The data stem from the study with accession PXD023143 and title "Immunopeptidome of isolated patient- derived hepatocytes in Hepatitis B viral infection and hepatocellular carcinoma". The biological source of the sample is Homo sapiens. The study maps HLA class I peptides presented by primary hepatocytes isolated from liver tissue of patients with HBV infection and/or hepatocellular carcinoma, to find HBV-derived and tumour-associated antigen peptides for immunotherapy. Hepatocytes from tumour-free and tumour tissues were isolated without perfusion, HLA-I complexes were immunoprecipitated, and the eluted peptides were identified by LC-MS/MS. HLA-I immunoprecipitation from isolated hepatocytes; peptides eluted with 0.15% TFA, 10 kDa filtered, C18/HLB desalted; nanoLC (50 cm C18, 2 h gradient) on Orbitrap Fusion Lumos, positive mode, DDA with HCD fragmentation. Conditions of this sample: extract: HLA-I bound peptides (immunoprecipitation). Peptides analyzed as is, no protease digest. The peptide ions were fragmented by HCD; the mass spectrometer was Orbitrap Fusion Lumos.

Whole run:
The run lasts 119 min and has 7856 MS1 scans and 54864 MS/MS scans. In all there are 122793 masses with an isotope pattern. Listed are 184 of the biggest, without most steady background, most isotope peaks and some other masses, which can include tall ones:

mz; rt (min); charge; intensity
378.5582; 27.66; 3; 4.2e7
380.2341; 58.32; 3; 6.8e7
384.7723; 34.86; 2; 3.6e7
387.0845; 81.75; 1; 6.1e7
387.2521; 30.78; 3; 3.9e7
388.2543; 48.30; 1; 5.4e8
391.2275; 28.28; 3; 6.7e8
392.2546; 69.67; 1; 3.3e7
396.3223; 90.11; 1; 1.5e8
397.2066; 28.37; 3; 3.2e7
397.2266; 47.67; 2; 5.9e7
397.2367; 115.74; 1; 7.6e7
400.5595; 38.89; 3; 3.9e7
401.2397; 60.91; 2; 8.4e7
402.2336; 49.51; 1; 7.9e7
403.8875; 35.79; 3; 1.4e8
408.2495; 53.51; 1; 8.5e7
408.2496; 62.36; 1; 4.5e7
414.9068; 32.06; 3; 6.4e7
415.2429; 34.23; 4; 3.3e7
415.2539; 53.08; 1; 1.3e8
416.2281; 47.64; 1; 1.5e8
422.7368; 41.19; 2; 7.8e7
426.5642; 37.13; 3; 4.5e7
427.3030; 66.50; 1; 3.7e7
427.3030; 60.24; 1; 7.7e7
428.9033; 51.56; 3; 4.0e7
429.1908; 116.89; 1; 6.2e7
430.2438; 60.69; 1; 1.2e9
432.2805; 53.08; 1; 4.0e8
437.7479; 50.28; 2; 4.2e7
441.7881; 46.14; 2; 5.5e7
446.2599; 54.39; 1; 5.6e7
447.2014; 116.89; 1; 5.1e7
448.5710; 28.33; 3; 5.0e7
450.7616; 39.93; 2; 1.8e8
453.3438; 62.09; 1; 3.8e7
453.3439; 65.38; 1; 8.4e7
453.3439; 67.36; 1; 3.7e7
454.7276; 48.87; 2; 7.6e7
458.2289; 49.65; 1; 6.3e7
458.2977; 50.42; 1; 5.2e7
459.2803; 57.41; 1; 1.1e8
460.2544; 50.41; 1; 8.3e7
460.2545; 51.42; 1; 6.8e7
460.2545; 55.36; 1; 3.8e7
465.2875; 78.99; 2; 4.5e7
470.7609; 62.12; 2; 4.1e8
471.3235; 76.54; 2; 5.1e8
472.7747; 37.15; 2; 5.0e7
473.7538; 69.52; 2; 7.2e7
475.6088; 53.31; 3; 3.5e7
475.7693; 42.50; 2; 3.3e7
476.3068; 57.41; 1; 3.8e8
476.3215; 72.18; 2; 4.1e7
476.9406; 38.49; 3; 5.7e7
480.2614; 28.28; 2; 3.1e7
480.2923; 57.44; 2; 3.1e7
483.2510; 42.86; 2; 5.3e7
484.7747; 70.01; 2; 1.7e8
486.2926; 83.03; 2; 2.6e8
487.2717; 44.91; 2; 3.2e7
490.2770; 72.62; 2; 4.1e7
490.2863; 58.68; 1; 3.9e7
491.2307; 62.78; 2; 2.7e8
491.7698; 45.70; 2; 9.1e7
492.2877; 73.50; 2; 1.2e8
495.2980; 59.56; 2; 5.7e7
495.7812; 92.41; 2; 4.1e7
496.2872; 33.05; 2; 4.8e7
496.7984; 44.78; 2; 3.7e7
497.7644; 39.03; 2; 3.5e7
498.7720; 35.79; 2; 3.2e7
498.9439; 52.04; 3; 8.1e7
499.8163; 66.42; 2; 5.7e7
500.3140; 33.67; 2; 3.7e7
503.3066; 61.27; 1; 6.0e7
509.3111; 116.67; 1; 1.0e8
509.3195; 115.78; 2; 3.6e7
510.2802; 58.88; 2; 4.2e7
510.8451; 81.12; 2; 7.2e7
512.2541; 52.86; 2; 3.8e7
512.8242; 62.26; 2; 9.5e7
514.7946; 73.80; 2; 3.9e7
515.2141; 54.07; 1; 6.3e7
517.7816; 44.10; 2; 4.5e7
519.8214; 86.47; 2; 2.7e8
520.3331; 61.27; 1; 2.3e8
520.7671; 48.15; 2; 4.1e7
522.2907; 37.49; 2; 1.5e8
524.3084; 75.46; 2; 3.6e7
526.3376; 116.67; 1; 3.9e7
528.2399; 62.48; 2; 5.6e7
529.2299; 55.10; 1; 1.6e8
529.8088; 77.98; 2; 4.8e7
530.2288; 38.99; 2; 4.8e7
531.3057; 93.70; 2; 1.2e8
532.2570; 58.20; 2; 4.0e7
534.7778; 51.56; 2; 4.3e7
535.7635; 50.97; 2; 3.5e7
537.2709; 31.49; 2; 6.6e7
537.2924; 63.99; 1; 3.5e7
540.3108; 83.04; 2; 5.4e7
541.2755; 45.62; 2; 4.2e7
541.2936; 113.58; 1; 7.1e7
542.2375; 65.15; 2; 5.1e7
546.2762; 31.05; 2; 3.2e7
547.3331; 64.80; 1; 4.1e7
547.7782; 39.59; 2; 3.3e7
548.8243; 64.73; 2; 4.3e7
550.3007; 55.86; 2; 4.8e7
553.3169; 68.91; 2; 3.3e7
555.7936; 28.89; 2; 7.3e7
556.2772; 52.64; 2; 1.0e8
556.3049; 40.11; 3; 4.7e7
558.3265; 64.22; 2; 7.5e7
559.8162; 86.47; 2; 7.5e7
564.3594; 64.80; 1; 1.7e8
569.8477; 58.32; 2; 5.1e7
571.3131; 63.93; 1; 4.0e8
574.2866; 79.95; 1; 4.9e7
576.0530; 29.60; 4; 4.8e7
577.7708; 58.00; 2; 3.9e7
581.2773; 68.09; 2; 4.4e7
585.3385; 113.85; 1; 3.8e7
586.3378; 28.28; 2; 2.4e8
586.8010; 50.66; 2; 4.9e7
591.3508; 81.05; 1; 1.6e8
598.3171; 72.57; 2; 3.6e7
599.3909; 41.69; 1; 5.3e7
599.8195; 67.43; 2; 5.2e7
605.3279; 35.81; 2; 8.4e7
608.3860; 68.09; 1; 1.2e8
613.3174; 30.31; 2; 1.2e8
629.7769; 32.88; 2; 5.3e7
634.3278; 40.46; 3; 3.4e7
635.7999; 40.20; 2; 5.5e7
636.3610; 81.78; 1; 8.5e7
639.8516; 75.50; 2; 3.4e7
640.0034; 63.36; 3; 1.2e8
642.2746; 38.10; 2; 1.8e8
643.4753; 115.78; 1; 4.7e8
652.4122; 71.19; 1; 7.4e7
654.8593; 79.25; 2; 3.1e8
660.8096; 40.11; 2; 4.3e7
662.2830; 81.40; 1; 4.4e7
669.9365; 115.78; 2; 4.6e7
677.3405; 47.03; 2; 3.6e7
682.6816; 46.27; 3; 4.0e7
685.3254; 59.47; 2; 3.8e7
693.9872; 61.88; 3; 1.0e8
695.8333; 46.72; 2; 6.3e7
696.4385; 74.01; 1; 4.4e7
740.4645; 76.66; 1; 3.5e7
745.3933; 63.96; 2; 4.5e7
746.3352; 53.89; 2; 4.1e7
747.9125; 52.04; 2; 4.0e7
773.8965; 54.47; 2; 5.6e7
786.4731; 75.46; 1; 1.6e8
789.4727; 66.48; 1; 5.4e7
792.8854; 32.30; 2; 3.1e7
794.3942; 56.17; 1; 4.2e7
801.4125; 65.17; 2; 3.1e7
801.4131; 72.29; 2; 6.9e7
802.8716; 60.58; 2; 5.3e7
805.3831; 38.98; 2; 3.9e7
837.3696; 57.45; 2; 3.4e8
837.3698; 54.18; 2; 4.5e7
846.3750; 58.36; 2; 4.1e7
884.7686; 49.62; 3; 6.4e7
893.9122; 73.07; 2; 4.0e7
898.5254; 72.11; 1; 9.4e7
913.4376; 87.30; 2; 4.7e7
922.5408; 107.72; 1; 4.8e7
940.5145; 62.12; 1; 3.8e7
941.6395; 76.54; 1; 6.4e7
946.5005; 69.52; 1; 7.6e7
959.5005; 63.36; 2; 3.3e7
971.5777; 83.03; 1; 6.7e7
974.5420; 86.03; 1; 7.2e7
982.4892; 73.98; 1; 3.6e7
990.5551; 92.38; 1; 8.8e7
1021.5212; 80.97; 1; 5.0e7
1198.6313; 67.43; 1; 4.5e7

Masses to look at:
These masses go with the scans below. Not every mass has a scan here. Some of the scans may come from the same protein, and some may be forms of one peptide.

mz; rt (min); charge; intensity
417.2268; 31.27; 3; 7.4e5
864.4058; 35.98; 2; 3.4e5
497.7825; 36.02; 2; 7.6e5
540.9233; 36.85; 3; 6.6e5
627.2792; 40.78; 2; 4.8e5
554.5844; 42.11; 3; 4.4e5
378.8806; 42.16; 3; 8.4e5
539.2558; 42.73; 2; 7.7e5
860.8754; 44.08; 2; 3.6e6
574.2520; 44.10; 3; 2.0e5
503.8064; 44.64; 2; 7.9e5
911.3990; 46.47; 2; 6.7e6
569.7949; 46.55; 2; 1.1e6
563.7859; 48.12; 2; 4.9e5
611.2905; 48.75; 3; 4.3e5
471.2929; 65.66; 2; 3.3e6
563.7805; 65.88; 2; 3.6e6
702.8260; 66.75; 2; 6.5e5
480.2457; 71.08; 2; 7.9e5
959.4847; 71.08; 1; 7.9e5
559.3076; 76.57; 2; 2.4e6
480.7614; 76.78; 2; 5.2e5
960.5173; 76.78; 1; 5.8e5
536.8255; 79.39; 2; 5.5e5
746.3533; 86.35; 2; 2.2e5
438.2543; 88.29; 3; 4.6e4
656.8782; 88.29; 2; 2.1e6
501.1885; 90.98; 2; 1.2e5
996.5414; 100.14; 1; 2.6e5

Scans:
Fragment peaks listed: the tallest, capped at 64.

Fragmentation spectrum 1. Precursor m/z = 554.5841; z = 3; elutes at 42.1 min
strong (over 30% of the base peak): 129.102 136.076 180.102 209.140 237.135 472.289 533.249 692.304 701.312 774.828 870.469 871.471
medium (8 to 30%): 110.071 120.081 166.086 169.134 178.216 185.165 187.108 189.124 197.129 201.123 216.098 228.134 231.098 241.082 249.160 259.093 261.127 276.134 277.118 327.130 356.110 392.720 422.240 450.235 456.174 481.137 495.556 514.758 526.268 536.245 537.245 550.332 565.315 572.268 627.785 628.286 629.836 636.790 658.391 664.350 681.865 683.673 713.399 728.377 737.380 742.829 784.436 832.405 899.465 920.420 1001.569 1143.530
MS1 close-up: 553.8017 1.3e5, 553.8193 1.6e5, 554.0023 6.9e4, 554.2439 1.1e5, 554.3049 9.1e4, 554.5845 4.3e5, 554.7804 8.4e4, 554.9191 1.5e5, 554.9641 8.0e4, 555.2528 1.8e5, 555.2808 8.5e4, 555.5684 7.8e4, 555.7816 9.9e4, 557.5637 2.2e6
Proposed peptides:
  LM[Oxidation]EEDEDAYKKQF, probability 0.99
From: Large ribosomal subunit protein uL18 (RPL5, P46777)
Assigned peaks:
- imm F, 120.081
- imm Y, 136.076
- y1, 166.086
- b2-CH4SO, 197.129
- b2, 261.127
- y2-H2O, 276.134
- y2-NH3, 277.118
- y6++, 392.720
- y3, 422.240
- y7++, 450.235
- y8++, 514.758
- prec-CH4SO+++, 533.249
- y4, 550.332
- y9++, 572.268
- y10-H2O++, 627.785
- y10-H2O++ 13C, 628.286
- y10++, 636.790
- y11-H2O++, 692.304
- y11++, 701.312
- y5, 713.399
- y12-CH4SO++, 742.829
- y12++, 774.828
- y6, 784.436
- y7, 899.465
- y9, 1143.530

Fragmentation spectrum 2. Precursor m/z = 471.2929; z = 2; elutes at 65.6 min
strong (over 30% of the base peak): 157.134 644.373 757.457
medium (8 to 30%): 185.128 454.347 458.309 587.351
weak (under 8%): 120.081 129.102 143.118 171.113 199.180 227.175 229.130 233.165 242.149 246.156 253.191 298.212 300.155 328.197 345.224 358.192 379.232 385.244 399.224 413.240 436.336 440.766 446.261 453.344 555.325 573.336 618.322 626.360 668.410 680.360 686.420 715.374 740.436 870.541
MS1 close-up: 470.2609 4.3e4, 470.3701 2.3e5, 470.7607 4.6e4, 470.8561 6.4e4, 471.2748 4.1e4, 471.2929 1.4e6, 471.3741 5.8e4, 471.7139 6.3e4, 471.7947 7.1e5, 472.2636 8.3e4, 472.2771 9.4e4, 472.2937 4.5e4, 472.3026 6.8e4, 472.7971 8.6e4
Proposed peptides:
  ALLGEIVRA, probability 0.99
From: Ras-interacting protein 1 (RASIP1, Q5U651)
Assigned peaks:
- LG-CO internal, 143.118
- a2, 157.134
- LG internal, 171.113
- b2, 185.128
- LL-CO internal, 199.180
- LL internal, 227.175
- y2-NH3, 229.130
- y2, 246.156
- b3, 298.212
- LGE internal, 300.155
- y3-NH3, 328.197
- y3, 345.224
- y7++, 379.232
- GEIV internal, 399.224
- LLGE internal, 413.240
- y4, 458.309
- y5, 587.351
- y6-H2O, 626.360
- y6, 644.373
- y7-NH3, 740.436
- y7, 757.457
- y8, 870.541

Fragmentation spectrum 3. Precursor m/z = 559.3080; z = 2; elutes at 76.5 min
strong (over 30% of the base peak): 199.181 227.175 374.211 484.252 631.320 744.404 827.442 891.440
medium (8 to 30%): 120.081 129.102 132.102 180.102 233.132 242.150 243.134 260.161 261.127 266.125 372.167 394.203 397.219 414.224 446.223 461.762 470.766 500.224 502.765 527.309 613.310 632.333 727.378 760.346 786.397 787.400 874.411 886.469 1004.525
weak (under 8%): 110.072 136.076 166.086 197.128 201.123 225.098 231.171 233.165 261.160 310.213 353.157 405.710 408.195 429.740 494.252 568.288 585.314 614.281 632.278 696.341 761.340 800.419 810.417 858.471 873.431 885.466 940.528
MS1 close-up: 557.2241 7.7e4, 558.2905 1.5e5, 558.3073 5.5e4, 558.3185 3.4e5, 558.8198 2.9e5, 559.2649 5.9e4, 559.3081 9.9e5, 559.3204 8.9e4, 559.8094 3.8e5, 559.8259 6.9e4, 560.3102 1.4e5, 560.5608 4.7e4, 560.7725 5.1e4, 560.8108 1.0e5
Proposed peptides:
  ILM[Oxidation]IFSHQI, probability 0.65
  LLM[Oxidation]IFSHQL, probability 0.35
Leucine and isoleucine cannot be told apart here.
From: Cohesin subunit SA-2 (STAG2, Q8N3U4) (or a close relative)
Assigned peaks (best match):
- imm H, 110.072
- imm F, 120.081
- y1, 132.102
- a2, 199.181
- SH internal, 225.098
- b2, 227.175
- LM[Oxidation]-CO internal, 233.132
- IF-CO internal, 233.165
- y2-H2O, 242.150
- y2-NH3, 243.134
- y2, 260.161
- LM[Oxidation] internal, 261.127
- IF internal, 261.160
- HQ internal, 266.125
- b3-CH4SO, 310.213
- SHQ internal, 353.157
- FSH internal, 372.167
- b3, 374.211
- y3, 397.219
- M[Oxidation]IF internal, 408.195
- y7-CH4SO++, 414.224
- y7++, 446.223
- y8-CH4SO++, 470.766
- y4, 484.252
- y8-NH3++, 494.252
- FSHQ internal, 500.224
- y8++, 502.765
- prec-CH4SO++, 527.309
- y5-H2O, 613.310
- y5, 631.320
- y6-NH3, 727.378
- y6, 744.404
- y7-CH4SO, 827.442
- y7-H2O, 873.431
- y7-NH3, 874.411
- y7, 891.440
- y8-CH4SO, 940.528
- y8, 1004.525

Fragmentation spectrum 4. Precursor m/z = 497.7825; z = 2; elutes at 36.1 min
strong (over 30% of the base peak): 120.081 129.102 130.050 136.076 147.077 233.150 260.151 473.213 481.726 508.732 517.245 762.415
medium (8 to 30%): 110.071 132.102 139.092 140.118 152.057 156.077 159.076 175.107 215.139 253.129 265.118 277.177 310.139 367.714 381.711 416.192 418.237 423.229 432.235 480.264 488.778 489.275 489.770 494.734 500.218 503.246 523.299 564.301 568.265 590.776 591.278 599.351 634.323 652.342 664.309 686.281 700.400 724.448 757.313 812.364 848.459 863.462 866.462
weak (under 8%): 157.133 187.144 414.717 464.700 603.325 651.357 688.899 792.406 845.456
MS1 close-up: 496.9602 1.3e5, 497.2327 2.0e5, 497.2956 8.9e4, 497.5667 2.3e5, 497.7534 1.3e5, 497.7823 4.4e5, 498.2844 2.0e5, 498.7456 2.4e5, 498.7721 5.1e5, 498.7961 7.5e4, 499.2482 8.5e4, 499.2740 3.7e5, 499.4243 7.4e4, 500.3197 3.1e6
Proposed peptides:
  KSKSPAYTL, probability 0.99
From: Basement membrane-specific heparan sulfate proteoglycan core protein (HSPG2, P98160)
Assigned peaks:
- y1, 132.102
- imm Y, 136.076
- y2-H2O, 215.139
- y2, 233.150
- b7++, 381.711
- b8-H2O++, 423.229
- b8++, 432.235
- prec-H2O++, 488.778
- y5, 564.301
- b6, 599.351
- b7, 762.415
- b8-H2O, 845.456
- y8-H2O, 848.459
- b8, 863.462
- y8, 866.462

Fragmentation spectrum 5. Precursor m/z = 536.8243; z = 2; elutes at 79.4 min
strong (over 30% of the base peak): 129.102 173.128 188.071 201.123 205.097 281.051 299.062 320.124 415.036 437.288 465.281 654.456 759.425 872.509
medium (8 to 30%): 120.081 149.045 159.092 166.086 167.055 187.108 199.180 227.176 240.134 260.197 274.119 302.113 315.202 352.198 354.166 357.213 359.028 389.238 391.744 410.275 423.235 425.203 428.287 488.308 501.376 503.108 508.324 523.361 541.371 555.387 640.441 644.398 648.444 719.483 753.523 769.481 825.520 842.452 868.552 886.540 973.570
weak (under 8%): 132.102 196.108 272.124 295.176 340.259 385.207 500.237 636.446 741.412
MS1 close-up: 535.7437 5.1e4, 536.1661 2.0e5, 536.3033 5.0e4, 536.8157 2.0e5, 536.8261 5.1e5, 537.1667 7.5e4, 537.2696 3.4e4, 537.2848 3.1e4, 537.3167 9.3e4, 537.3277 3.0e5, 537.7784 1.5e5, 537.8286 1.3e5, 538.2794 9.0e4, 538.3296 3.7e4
Proposed peptides:
  VSKILIVDW, probability 0.99
From: Histone deacetylase 4 (HDAC4, P56524)
Assigned peaks:
- imm W, 159.092
- b2, 187.108
- y1, 205.097
- y2-H2O, 302.113
- b3, 315.202
- y2, 320.124
- ILI internal, 340.259
- b4-H2O, 410.275
- b4, 428.287
- b5-H2O, 523.361
- b5, 541.371
- b6-H2O, 636.446
- b6, 654.456
- b7, 753.523
- b8, 868.552
- y7, 886.540
- y8, 973.570

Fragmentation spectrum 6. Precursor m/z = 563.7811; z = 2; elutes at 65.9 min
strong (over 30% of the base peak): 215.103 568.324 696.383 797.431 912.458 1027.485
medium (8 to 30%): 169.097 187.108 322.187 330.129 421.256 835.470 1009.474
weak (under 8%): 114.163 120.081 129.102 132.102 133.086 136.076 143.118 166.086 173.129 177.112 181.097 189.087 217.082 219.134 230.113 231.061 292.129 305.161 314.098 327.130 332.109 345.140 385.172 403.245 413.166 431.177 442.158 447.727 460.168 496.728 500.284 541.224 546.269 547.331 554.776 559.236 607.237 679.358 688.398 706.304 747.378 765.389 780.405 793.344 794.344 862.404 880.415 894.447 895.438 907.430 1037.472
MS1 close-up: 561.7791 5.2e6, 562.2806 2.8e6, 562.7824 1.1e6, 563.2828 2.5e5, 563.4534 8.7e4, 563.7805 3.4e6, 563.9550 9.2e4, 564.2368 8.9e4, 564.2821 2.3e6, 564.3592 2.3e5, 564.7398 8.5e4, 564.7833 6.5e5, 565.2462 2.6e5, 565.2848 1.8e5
Proposed peptides:
  VDDTQFVRF, probability 0.99
From: HLA class I histocompatibility antigen, A alpha chain (HLA-A, P04439) (or a close relative)
Assigned peaks:
- imm F, 120.081
- y1, 166.086
- a2, 187.108
- DT-CO internal, 189.087
- b2, 215.103
- DT internal, 217.082
- TQ internal, 230.113
- DD internal, 231.061
- y2-NH3, 305.161
- DDT-H2O internal, 314.098
- y2, 322.187
- DTQ-H2O internal, 327.130
- b3, 330.129
- DDT internal, 332.109
- DTQ internal, 345.140
- y3-H2O, 403.245
- b4-H2O, 413.166
- y3, 421.256
- b4, 431.177
- y7-H2O++, 447.727
- DDTQ internal, 460.168
- b5-H2O, 541.224
- prec-H2O++, 554.776
- b5, 559.236
- y4, 568.324
- y5-NH3, 679.358
- y5, 696.383
- b6, 706.304
- y6-NH3, 780.405
- y6, 797.431
- y7-H2O, 894.447
- y7-NH3, 895.438
- y7, 912.458
- y8-H2O, 1009.474
- y8, 1027.485

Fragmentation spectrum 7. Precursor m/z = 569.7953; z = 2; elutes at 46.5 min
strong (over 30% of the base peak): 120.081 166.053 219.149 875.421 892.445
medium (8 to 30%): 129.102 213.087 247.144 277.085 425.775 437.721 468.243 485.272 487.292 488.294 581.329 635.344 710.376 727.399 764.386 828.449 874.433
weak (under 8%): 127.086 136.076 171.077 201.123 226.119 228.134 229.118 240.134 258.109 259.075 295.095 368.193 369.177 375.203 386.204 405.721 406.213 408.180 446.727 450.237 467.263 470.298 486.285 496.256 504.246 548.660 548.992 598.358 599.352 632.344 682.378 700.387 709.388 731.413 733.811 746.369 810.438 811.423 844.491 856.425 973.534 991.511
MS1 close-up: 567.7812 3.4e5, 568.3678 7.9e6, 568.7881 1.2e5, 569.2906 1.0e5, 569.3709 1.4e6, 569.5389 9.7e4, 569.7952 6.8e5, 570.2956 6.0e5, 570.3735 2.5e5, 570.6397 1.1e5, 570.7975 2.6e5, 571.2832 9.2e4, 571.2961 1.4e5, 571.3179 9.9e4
Proposed peptides:
  FVQEKVLEM[Oxidation], probability 0.99
From: Ras-interacting protein 1 (RASIP1, Q5U651)
Assigned peaks:
- imm F, 120.081
- y1, 166.053
- a2, 219.149
- VQ internal, 228.134
- b2, 247.144
- QE internal, 258.109
- y2-H2O, 277.085
- y2, 295.095
- QEK-H2O internal, 368.193
- b3, 375.203
- QEK internal, 386.204
- y3, 408.180
- y7-H2O++, 437.721
- y7++, 446.727
- EKVL internal, 470.298
- VQEK internal, 485.272
- y8++, 496.256
- b4, 504.246
- b5, 632.344
- y5, 635.344
- y6-CH4SO, 700.387
- b6, 731.413
- y6-H2O, 746.369
- y6, 764.386
- y7-CH4SO, 828.449
- b7, 844.491
- y7-H2O, 874.433
- y7-NH3, 875.421
- y7, 892.445
- b8, 973.534
- y8, 991.511

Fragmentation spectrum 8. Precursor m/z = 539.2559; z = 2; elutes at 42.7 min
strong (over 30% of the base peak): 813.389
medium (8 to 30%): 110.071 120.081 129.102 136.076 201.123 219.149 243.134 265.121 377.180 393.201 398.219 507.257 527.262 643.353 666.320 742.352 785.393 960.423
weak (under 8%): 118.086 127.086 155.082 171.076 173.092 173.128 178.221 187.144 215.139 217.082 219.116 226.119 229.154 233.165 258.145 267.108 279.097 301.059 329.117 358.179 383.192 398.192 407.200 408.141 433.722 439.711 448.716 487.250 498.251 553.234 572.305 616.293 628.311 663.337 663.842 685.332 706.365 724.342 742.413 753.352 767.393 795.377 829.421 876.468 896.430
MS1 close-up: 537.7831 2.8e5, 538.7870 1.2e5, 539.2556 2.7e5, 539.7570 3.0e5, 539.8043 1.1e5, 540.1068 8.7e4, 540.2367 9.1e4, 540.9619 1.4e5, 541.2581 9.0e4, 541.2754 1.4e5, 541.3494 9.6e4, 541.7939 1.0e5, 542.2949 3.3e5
Proposed peptides:
  FLHETGGAM[Oxidation]V, probability 0.99
From: Sodium/hydrogen exchanger 9 (SLC9A9, Q8IVB4)
Assigned peaks:
- imm H, 110.071
- y1, 118.086
- imm F, 120.081
- y2-CH4SO, 201.123
- a2, 233.165
- y2, 265.121
- HE internal, 267.108
- b8-H2O++, 398.192
- b3, 398.219
- b8++, 407.200
- y6-CH4SO, 487.250
- prec-CH4SO++, 507.257
- b4, 527.262
- y7-CH4SO, 616.293
- b5, 628.311
- b6, 685.332
- b7-H2O, 724.342
- b7, 742.352
- y8-CH4SO, 753.352
- a8, 785.393
- b8-H2O, 795.377
- b8, 813.389
- b9-CH4SO, 896.430
- b9, 960.423

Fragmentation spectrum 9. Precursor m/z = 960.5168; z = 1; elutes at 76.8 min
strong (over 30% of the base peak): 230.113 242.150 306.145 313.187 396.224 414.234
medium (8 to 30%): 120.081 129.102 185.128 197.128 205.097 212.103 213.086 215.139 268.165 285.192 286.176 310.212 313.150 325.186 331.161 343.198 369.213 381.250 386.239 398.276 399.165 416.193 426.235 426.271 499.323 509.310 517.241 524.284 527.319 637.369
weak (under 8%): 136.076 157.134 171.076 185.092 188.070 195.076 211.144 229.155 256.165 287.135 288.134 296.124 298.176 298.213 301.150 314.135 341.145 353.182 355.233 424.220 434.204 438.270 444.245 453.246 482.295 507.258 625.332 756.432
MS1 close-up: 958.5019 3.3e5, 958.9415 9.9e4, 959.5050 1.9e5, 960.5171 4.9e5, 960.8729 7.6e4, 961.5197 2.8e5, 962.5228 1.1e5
Proposed peptides:
  GALALTQTW, probability 0.99
From: HLA class I histocompatibility antigen, A alpha chain (HLA-A, P04439) (or a close relative)
Assigned peaks:
- y1, 205.097
- b3, 242.150
- ALA internal, 256.165
- ALT-H2O internal, 268.165
- a4, 285.192
- ALT internal, 286.176
- y2-H2O, 288.134
- LAL internal, 298.213
- y2, 306.145
- TQT-H2O internal, 313.150
- b4, 313.187
- LTQ-H2O internal, 325.186
- TQT internal, 331.161
- LTQ internal, 343.198
- a5, 398.276
- ALTQ internal, 414.234
- y3-H2O, 416.193
- b5, 426.271
- y3, 434.204
- LTQT internal, 444.245
- a6, 499.323
- b6-H2O, 509.310
- y4-H2O, 517.241
- b6, 527.319
- b7-H2O, 637.369
- b8, 756.432

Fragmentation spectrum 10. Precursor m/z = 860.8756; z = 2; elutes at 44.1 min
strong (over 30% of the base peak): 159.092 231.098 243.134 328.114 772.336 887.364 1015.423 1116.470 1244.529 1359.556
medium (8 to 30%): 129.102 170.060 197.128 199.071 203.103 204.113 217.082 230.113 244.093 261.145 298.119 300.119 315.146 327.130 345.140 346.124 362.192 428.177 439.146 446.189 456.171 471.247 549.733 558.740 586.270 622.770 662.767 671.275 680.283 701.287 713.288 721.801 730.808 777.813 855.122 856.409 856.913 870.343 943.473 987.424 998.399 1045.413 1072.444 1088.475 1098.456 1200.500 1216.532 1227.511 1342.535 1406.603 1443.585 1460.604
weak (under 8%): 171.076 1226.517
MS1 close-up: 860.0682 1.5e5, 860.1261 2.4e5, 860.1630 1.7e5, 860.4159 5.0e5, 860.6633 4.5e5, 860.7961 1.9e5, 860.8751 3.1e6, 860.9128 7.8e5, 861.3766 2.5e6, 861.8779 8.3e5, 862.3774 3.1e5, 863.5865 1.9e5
Proposed peptides:
  WQRDGEDQTQDTEL, probability 0.99
From: HLA class I histocompatibility antigen, A alpha chain (HLA-A, P04439) (or a close relative)
Assigned peaks:
- imm W, 159.092
- DT-H2O internal, 199.071
- TE-CO internal, 203.103
- DT internal, 217.082
- QT internal, 230.113
- TE internal, 231.098
- y2-H2O, 243.134
- DQ internal, 244.093
- y2, 261.145
- b2-NH3, 298.119
- b2, 315.146
- DQT-H2O internal, 327.130
- DTE-H2O internal, 328.114
- DQT internal, 345.140
- DTE internal, 346.124
- y3, 362.192
- TQDT internal, 446.189
- b3, 471.247
- b9-H2O++, 549.733
- b9++, 558.740
- b4, 586.270
- b10++, 622.770
- b11-H2O++, 671.275
- b11++, 680.283
- b12-H2O++, 721.801
- b12++, 730.808
- b6, 772.336
- b7-NH3, 870.343
- b7, 887.364
- a8, 987.424
- b8-NH3, 998.399
- b8, 1015.423
- a9, 1088.475
- b9-H2O, 1098.456
- b9, 1116.470
- a10, 1216.532
- b10-H2O, 1226.517
- b10-NH3, 1227.511
- b10, 1244.529
- b11-NH3, 1342.535
- b11, 1359.556
- y12, 1406.603
- b12-NH3, 1443.585
- b12, 1460.604

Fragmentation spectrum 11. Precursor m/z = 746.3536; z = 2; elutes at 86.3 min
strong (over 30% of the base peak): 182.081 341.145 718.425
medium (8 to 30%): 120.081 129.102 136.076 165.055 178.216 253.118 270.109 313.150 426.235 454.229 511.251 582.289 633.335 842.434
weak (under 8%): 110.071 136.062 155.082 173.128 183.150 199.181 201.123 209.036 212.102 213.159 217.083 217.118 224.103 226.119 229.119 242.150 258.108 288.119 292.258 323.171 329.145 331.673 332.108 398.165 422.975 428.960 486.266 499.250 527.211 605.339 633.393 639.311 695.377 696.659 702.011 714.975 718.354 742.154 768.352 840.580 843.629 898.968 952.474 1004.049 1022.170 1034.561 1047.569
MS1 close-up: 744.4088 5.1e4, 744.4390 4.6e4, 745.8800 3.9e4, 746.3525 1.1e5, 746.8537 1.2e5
Proposed peptides:
  [Gln->pyro-Glu]-QSAAIGALQEASEAY, probability 0.99
From: Histone H3.3 (H3-3A, P84243) (or a close relative)
Assigned peaks:
- imm Y, 136.076
- y1, 182.081
- AIG internal, 242.150
- y2, 253.118
- b3, 270.109
- EAS internal, 288.119
- a4, 313.150
- QEA internal, 329.145
- b4, 341.145
- a5, 426.235
- b5, 454.229
- b6, 511.251
- b7, 582.289
- b8, 695.377
- b10, 952.474

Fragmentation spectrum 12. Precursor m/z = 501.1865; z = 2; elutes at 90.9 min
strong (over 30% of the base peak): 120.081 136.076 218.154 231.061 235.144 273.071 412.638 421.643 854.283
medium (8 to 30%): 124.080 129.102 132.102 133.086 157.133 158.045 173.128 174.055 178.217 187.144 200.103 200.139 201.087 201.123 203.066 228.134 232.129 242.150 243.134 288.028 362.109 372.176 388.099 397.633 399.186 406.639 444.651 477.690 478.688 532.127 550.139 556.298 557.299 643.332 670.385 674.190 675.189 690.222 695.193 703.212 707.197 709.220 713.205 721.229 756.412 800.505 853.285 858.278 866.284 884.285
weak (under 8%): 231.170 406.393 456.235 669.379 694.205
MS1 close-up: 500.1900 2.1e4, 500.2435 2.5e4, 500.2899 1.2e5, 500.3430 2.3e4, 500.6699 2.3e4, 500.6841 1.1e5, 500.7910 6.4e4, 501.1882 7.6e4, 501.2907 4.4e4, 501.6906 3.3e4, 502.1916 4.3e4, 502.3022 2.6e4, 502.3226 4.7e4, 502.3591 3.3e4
Proposed peptides: none found

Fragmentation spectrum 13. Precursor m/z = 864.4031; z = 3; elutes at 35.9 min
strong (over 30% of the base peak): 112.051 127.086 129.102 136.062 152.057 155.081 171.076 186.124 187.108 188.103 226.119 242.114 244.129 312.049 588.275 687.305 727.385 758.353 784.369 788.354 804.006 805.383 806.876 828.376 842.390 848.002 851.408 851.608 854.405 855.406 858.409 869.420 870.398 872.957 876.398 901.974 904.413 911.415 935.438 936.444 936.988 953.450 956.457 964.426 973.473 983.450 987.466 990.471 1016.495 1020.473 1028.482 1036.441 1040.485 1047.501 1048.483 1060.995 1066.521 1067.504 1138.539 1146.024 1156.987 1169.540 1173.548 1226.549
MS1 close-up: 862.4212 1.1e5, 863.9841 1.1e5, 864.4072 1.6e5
Proposed peptides: unidentified

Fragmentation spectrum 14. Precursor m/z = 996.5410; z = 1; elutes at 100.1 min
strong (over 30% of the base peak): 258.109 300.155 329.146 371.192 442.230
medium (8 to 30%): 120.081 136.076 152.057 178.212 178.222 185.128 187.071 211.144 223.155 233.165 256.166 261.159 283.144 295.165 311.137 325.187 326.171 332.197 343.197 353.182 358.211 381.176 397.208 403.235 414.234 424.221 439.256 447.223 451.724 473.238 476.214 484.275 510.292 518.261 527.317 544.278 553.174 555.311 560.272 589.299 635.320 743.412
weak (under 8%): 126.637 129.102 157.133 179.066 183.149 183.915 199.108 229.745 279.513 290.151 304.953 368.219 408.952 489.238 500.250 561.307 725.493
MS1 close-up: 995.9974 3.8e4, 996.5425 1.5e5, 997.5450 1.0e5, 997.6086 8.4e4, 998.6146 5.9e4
Proposed peptides:
  ALDAALFYL, probability 0.99
From: DmX-like protein 2 (DMXL2, Q8TDJ6)
Assigned peaks:
- imm F, 120.081
- imm Y, 136.076
- a2, 157.133
- b2, 185.128
- AAL internal, 256.166
- DAA internal, 258.109
- y2, 295.165
- b3, 300.155
- ALF internal, 332.197
- a4, 343.197
- b4-H2O, 353.182
- b4, 371.192
- AALF internal, 403.235
- a5, 414.234
- b5-H2O, 424.221
- b5, 442.230
- a6, 527.317
- b6, 555.311

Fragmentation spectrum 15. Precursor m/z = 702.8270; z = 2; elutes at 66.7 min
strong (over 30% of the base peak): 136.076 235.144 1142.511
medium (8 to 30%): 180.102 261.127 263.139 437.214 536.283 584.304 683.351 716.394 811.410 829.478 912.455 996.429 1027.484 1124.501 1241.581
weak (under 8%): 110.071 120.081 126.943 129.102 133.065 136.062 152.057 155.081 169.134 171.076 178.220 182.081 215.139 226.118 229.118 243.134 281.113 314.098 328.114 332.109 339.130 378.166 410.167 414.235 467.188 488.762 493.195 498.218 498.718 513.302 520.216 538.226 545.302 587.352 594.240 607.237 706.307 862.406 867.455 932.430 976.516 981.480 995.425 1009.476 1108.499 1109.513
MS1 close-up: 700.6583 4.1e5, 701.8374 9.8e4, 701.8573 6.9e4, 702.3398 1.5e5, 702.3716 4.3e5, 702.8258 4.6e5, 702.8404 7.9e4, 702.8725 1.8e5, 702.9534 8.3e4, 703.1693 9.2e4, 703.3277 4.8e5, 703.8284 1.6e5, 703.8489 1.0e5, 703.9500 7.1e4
Proposed peptides:
  YVDDTQFVRFD, probability 0.99
From: HLA class I histocompatibility antigen, A alpha chain (HLA-A, P04439) (or a close relative)
Assigned peaks:
- imm F, 120.081
- imm Y, 136.076
- a2, 235.144
- b2, 263.139
- y2, 281.113
- DDT-H2O internal, 314.098
- DDT internal, 332.109
- b3, 378.166
- y3, 437.214
- b4, 493.195
- y4, 536.283
- b5, 594.240
- y5, 683.351
- y6, 811.410
- y7, 912.455
- y8-H2O, 1009.476
- y8, 1027.484
- y9-H2O, 1124.501
- y9, 1142.511
- y10, 1241.581

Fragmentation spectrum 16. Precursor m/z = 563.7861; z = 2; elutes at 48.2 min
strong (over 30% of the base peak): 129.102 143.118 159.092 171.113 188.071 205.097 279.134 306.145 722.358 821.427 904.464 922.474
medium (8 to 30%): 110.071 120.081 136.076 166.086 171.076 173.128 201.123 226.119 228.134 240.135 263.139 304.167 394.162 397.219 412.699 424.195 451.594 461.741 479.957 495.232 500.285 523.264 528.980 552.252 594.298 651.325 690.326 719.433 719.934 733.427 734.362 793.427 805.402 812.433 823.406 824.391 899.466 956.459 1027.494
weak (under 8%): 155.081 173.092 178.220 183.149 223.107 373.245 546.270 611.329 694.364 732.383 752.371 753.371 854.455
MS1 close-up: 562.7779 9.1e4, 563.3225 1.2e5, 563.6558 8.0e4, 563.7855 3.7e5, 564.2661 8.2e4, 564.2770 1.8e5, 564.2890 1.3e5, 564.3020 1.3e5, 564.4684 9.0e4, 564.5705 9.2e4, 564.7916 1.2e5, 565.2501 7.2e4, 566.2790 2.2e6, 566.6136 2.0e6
Proposed peptides:
  VAGSAHAQVTW, probability 0.99
From: Basement membrane-specific heparan sulfate proteoglycan core protein (HSPG2, P98160)
Assigned peaks:
- imm H, 110.071
- a2, 143.118
- imm W, 159.092
- b2, 171.113
- VT-CO internal, 173.128
- VT internal, 201.123
- y1, 205.097
- b3, 228.134
- y2, 306.145
- b10++, 461.741
- b6, 523.264
- b7, 594.298
- a8, 694.364
- b8, 722.358
- a9, 793.427
- b9, 821.427
- b10-H2O, 904.464
- b10, 922.474
- y9, 956.459
- y10, 1027.494

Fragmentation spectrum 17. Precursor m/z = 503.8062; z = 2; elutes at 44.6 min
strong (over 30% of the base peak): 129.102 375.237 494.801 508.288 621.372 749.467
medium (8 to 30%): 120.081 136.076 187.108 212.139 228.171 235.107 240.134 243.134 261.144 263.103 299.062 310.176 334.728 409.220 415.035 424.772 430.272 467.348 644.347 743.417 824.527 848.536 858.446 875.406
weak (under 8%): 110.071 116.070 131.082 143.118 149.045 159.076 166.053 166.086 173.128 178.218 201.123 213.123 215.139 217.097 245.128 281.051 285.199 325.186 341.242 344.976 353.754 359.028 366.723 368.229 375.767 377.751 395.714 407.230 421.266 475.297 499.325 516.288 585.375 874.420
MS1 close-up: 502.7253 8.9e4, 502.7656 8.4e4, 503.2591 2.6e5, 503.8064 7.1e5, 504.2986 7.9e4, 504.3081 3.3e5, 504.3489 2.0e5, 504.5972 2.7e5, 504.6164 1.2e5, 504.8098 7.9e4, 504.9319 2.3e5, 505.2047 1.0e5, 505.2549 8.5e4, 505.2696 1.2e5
Proposed peptides:
  KEKIVRSF, probability 0.99
From: U3 small nucleolar RNA-associated protein 18 homolog (UTP18, Q9Y5J1)
Assigned peaks:
- imm F, 120.081
- y1, 166.086
- y2-H2O, 235.107
- b2-H2O, 240.134
- y6-NH3++, 366.723
- b3-H2O, 368.229
- y6++, 375.237
- b6++, 377.751
- y3, 409.220
- b7++, 421.266
- prec-H2O++, 494.801
- b4, 499.325
- y4, 508.288
- y5, 621.372
- y6, 749.467

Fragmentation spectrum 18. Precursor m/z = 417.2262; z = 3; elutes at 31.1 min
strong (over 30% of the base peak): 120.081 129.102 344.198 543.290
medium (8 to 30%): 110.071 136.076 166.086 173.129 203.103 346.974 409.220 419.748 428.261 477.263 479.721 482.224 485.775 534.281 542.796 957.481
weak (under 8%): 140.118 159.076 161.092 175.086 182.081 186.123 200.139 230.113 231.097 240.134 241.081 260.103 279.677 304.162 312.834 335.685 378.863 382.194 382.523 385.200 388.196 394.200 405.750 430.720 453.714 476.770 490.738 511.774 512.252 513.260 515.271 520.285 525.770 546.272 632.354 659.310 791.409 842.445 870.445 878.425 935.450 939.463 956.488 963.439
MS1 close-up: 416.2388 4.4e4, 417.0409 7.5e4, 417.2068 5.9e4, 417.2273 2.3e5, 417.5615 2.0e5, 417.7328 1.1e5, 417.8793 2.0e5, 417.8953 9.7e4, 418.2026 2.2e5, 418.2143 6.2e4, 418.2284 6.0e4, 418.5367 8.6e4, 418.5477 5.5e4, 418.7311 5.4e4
Proposed peptides: no confident match

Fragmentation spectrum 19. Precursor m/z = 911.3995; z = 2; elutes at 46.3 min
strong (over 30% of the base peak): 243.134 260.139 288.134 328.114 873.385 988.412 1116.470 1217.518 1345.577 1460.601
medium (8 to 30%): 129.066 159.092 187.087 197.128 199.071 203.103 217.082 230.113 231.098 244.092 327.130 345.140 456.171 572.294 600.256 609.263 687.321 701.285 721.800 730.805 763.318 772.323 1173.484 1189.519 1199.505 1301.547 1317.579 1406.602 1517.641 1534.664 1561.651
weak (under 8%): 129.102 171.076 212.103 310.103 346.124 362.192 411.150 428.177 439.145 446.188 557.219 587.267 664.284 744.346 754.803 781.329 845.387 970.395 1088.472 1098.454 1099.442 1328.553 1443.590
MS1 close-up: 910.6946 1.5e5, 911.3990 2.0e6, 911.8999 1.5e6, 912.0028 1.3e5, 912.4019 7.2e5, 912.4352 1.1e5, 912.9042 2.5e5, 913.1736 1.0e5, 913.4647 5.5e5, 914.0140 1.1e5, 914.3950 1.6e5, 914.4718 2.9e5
Against scan 10, this peptide measures about 101.05 Da heavier. The peaks in common include scan 10's y3 and y12. Moved by the same mass: that scan's b3 to 572.294 (b4 here), b4 to 687.321 (b5 here), b6 to 873.385 (b7 here), b7 to 988.412 (b8 here), b8 to 1116.470 (b9 here).
Proposed peptides:
  TWQRDGEDQTQDTEL, probability 0.99
From: HLA class I histocompatibility antigen, A alpha chain (HLA-A, P04439) (or a close relative)
Assigned peaks:
- imm W, 159.092
- DT-H2O internal, 199.071
- TE-CO internal, 203.103
- QT-H2O internal, 212.103
- DT internal, 217.082
- QT internal, 230.113
- TE internal, 231.098
- y2-H2O, 243.134
- DQ internal, 244.092
- a2, 260.139
- b2, 288.134
- DQT-H2O internal, 327.130
- DTE-H2O internal, 328.114
- DQT internal, 345.140
- DTE internal, 346.124
- y3, 362.192
- TQDT internal, 446.188
- b4, 572.294
- y5-H2O, 587.267
- b10-H2O++, 600.256
- b10++, 609.263
- b11-H2O++, 664.284
- b5, 687.321
- b12-H2O++, 721.800
- b12++, 730.805
- b6, 744.346
- b13-H2O++, 772.323
- b13++, 781.329
- a7, 845.387
- b7, 873.385
- b8-H2O, 970.395
- b8, 988.412
- a9, 1088.472
- b9-H2O, 1098.454
- b9-NH3, 1099.442
- b9, 1116.470
- a10, 1189.519
- b10-H2O, 1199.505
- b10, 1217.518
- a11, 1317.579
- b11-NH3, 1328.553
- b11, 1345.577
- y12, 1406.602
- b12-NH3, 1443.590
- b12, 1460.601
- y13-NH3, 1517.641
- y13, 1534.664
- b13, 1561.651

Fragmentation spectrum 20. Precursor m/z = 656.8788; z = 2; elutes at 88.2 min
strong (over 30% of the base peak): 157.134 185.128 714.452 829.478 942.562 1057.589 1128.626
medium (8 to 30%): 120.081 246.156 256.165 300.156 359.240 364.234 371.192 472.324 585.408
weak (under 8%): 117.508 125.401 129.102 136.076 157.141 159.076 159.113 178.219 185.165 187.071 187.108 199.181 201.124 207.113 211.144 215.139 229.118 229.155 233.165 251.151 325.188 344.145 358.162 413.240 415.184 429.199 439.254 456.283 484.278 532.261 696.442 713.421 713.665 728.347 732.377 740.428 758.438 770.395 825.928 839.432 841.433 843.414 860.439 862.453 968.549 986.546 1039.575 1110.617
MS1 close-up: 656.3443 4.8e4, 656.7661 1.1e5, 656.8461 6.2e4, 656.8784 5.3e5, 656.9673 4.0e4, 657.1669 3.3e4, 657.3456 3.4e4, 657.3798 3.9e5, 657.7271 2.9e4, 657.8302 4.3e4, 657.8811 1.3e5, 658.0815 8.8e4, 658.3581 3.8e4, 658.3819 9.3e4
Proposed peptides:
  ALADLDELLIRA, probability 0.99
From: Basement membrane-specific heparan sulfate proteoglycan core protein (HSPG2, P98160)
Assigned peaks:
- a2, 157.134
- AD-CO internal, 159.076
- b2, 185.128
- AD internal, 187.071
- DL-CO internal, 201.124
- DL internal, 229.118
- y2, 246.156
- b3, 256.165
- LAD internal, 300.156
- DLD internal, 344.145
- LDE internal, 358.162
- y3, 359.240
- b4, 371.192
- LADL internal, 413.240
- ADLD internal, 415.184
- a5, 456.283
- y4, 472.324
- b5, 484.278
- y5, 585.408
- y6-H2O, 696.442
- y6, 714.452
- b7, 728.347
- y7, 829.478
- b8, 841.433
- y8, 942.562
- y9-H2O, 1039.575
- y9, 1057.589
- y10-H2O, 1110.617
- y10, 1128.626

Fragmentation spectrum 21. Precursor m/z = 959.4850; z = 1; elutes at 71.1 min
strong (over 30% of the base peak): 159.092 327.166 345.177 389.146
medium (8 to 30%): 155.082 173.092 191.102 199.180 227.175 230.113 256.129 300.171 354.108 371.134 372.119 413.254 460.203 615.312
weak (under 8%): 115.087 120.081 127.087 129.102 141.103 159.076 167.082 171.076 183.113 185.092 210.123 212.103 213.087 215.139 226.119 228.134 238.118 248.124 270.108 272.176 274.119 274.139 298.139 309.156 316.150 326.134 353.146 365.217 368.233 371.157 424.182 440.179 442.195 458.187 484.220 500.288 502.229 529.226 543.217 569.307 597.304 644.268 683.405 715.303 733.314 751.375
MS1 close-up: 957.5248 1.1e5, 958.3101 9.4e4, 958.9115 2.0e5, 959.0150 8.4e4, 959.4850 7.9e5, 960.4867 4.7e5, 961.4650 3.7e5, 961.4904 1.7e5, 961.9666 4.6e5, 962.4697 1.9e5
Proposed peptides:
  LLWSDPGTA, probability 0.99
From: N-acetylmuramoyl-L-alanine amidase (PGLYRP2, Q96PD5)
Assigned peaks:
- PG-CO internal, 127.087
- PG internal, 155.082
- GT internal, 159.076
- imm W, 159.092
- y2-H2O, 173.092
- DP-CO internal, 185.092
- y2, 191.102
- a2, 199.180
- DP internal, 213.087
- b2, 227.175
- y3-H2O, 230.113
- PGT-H2O internal, 238.118
- y3, 248.124
- PGT internal, 256.129
- DPG internal, 270.108
- LW-CO internal, 272.176
- WS internal, 274.119
- LW internal, 300.171
- y4-H2O, 327.166
- y4, 345.177
- WSD-H2O internal, 371.134
- DPGT internal, 371.157
- WSD internal, 389.146
- b3, 413.254
- y5-H2O, 442.195
- y5, 460.203
- b4, 500.288
- LWSD internal, 502.229
- y6-H2O, 529.226
- b5-H2O, 597.304
- b5, 615.312
- y7-H2O, 715.303
- y7, 733.314
- b7-H2O, 751.375

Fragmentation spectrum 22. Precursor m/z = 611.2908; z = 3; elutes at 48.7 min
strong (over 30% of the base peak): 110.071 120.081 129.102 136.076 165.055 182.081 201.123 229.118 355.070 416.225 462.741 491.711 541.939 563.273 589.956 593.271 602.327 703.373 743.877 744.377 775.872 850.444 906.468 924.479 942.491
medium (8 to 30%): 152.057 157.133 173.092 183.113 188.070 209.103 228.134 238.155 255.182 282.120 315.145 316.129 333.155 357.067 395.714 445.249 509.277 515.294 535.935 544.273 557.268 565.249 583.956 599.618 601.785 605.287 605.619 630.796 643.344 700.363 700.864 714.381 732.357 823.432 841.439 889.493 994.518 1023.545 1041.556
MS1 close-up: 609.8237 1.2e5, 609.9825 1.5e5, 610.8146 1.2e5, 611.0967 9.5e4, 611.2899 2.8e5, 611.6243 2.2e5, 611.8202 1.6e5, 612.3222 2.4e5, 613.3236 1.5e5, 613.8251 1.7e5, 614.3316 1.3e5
Proposed peptides:
  GSHSM[Oxidation]RYFFTSVSRPG, probability 0.98
From: HLA class I histocompatibility antigen, A alpha chain (HLA-A, P04439)
Assigned peaks:
- imm H, 110.071
- imm F, 120.081
- imm Y, 136.076
- y2, 173.092
- b3, 282.120
- y4, 416.225
- b8++, 491.711
- y5, 515.294
- y14+++, 563.273
- b9++, 565.249
- prec-CH4SO+++, 589.956
- y6, 602.327
- prec-H2O+++, 605.287
- prec-NH3+++, 605.619
- y12-CH4SO++, 700.363
- y12-CH4SO++ 13C, 700.864
- y7, 703.373
- y12++, 732.357
- y13-CH4SO++, 743.877
- y13-CH4SO++ 13C, 744.377
- y13++, 775.872
- y8, 850.444

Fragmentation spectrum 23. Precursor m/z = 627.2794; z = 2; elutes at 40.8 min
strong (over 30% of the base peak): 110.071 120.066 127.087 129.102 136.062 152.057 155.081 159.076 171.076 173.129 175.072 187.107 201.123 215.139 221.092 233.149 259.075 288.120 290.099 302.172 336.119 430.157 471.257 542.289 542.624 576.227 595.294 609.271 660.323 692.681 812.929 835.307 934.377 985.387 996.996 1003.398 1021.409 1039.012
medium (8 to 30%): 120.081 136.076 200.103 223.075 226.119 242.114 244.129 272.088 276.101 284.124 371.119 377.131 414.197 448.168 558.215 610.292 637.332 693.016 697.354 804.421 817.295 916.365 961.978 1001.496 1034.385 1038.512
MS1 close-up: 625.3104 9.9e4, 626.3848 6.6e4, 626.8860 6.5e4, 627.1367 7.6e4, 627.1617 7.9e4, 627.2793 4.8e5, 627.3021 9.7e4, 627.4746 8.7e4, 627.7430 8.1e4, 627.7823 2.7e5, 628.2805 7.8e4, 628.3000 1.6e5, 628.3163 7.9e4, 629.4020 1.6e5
Proposed peptides:
  SSDSAQGSDVSLT, probability 0.99
From: HLA class I histocompatibility antigen, A alpha chain (HLA-A, P04439)
Assigned peaks:
- y1, 120.066
- b2, 175.072
- y2-H2O, 215.139
- y2, 233.149
- b3-H2O, 272.088
- b3, 290.099
- y3-H2O, 302.172
- b4, 377.131
- b5-H2O, 430.157
- b5, 448.168
- b6-H2O, 558.215
- b6, 576.227
- y7-H2O, 660.323
- b9-H2O, 817.295
- b9, 835.307
- b10-H2O, 916.365
- b10, 934.377
- b11-H2O, 1003.398
- b11, 1021.409

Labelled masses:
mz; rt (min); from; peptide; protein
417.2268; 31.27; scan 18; unlabelled; -
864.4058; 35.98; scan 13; unlabelled; -
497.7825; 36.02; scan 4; KSKSPAYTL; HSPG2
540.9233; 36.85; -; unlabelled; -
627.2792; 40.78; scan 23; SSDSAQGSDVSLT; HLA-A
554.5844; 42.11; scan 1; LM[Oxidation]EEDEDAYKKQF; RPL5
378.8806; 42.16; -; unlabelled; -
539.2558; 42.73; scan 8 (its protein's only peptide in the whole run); FLHETGGAM[Oxidation]V; SLC9A9 (rests on one peptide)
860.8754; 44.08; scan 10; WQRDGEDQTQDTEL; HLA-A (or a close relative)
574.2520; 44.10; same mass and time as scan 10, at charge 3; WQRDGEDQTQDTEL; HLA-A (or a close relative)
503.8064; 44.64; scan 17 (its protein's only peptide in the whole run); KEKIVRSF; UTP18 (rests on one peptide)
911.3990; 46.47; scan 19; TWQRDGEDQTQDTEL; HLA-A (or a close relative)
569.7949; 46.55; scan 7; FVQEKVLEM[Oxidation]; RASIP1
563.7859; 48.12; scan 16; VAGSAHAQVTW; HSPG2
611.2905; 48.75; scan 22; GSHSM[Oxidation]RYFFTSVSRPG; HLA-A
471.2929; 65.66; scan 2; ALLGEIVRA; RASIP1
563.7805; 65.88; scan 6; VDDTQFVRF; HLA-A (or a close relative)
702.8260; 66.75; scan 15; YVDDTQFVRFD; HLA-A (or a close relative)
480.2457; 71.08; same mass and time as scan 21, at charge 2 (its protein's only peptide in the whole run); LLWSDPGTA; PGLYRP2 (rests on one peptide)
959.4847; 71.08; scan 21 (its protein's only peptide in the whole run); LLWSDPGTA; PGLYRP2 (rests on one peptide)
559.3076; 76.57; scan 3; ILM[Oxidation]IFSHQI (I or L uncertain); STAG2 (or a close relative)
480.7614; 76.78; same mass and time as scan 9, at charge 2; GALALTQTW; HLA-A (or a close relative)
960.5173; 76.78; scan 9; GALALTQTW; HLA-A (or a close relative)
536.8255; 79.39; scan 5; VSKILIVDW; HDAC4
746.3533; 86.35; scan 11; [Gln->pyro-Glu]-QSAAIGALQEASEAY; H3-3A (or a close relative)
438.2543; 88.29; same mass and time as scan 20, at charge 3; ALADLDELLIRA; HSPG2
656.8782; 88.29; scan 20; ALADLDELLIRA; HSPG2
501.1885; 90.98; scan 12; unlabelled; -
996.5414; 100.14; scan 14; ALDAALFYL; DMXL2

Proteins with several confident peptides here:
- Scans 2 and 7: 2 peptides of Ras-interacting protein 1 (RASIP1, Q5U651). These scans cover residues 554-562 and 659-667 of its 963 residues.
- Scans 4, 16 and 20: 3 peptides of Basement membrane-specific heparan sulfate proteoglycan core protein (HSPG2, P98160). These scans cover residues 1484-1495, 1796-1804 and 2074-2084 of its 4391 residues.
- Scans 6, 9, 10, 15, 19, 22 and 23: 7 peptides of HLA class I histocompatibility antigen, A alpha chain (HLA-A, P04439). These scans cover residues 15-23, 25-40, 51-61, 240-254 and 349-361 of its 365 residues. 5 of the peptides could also come from a close relative.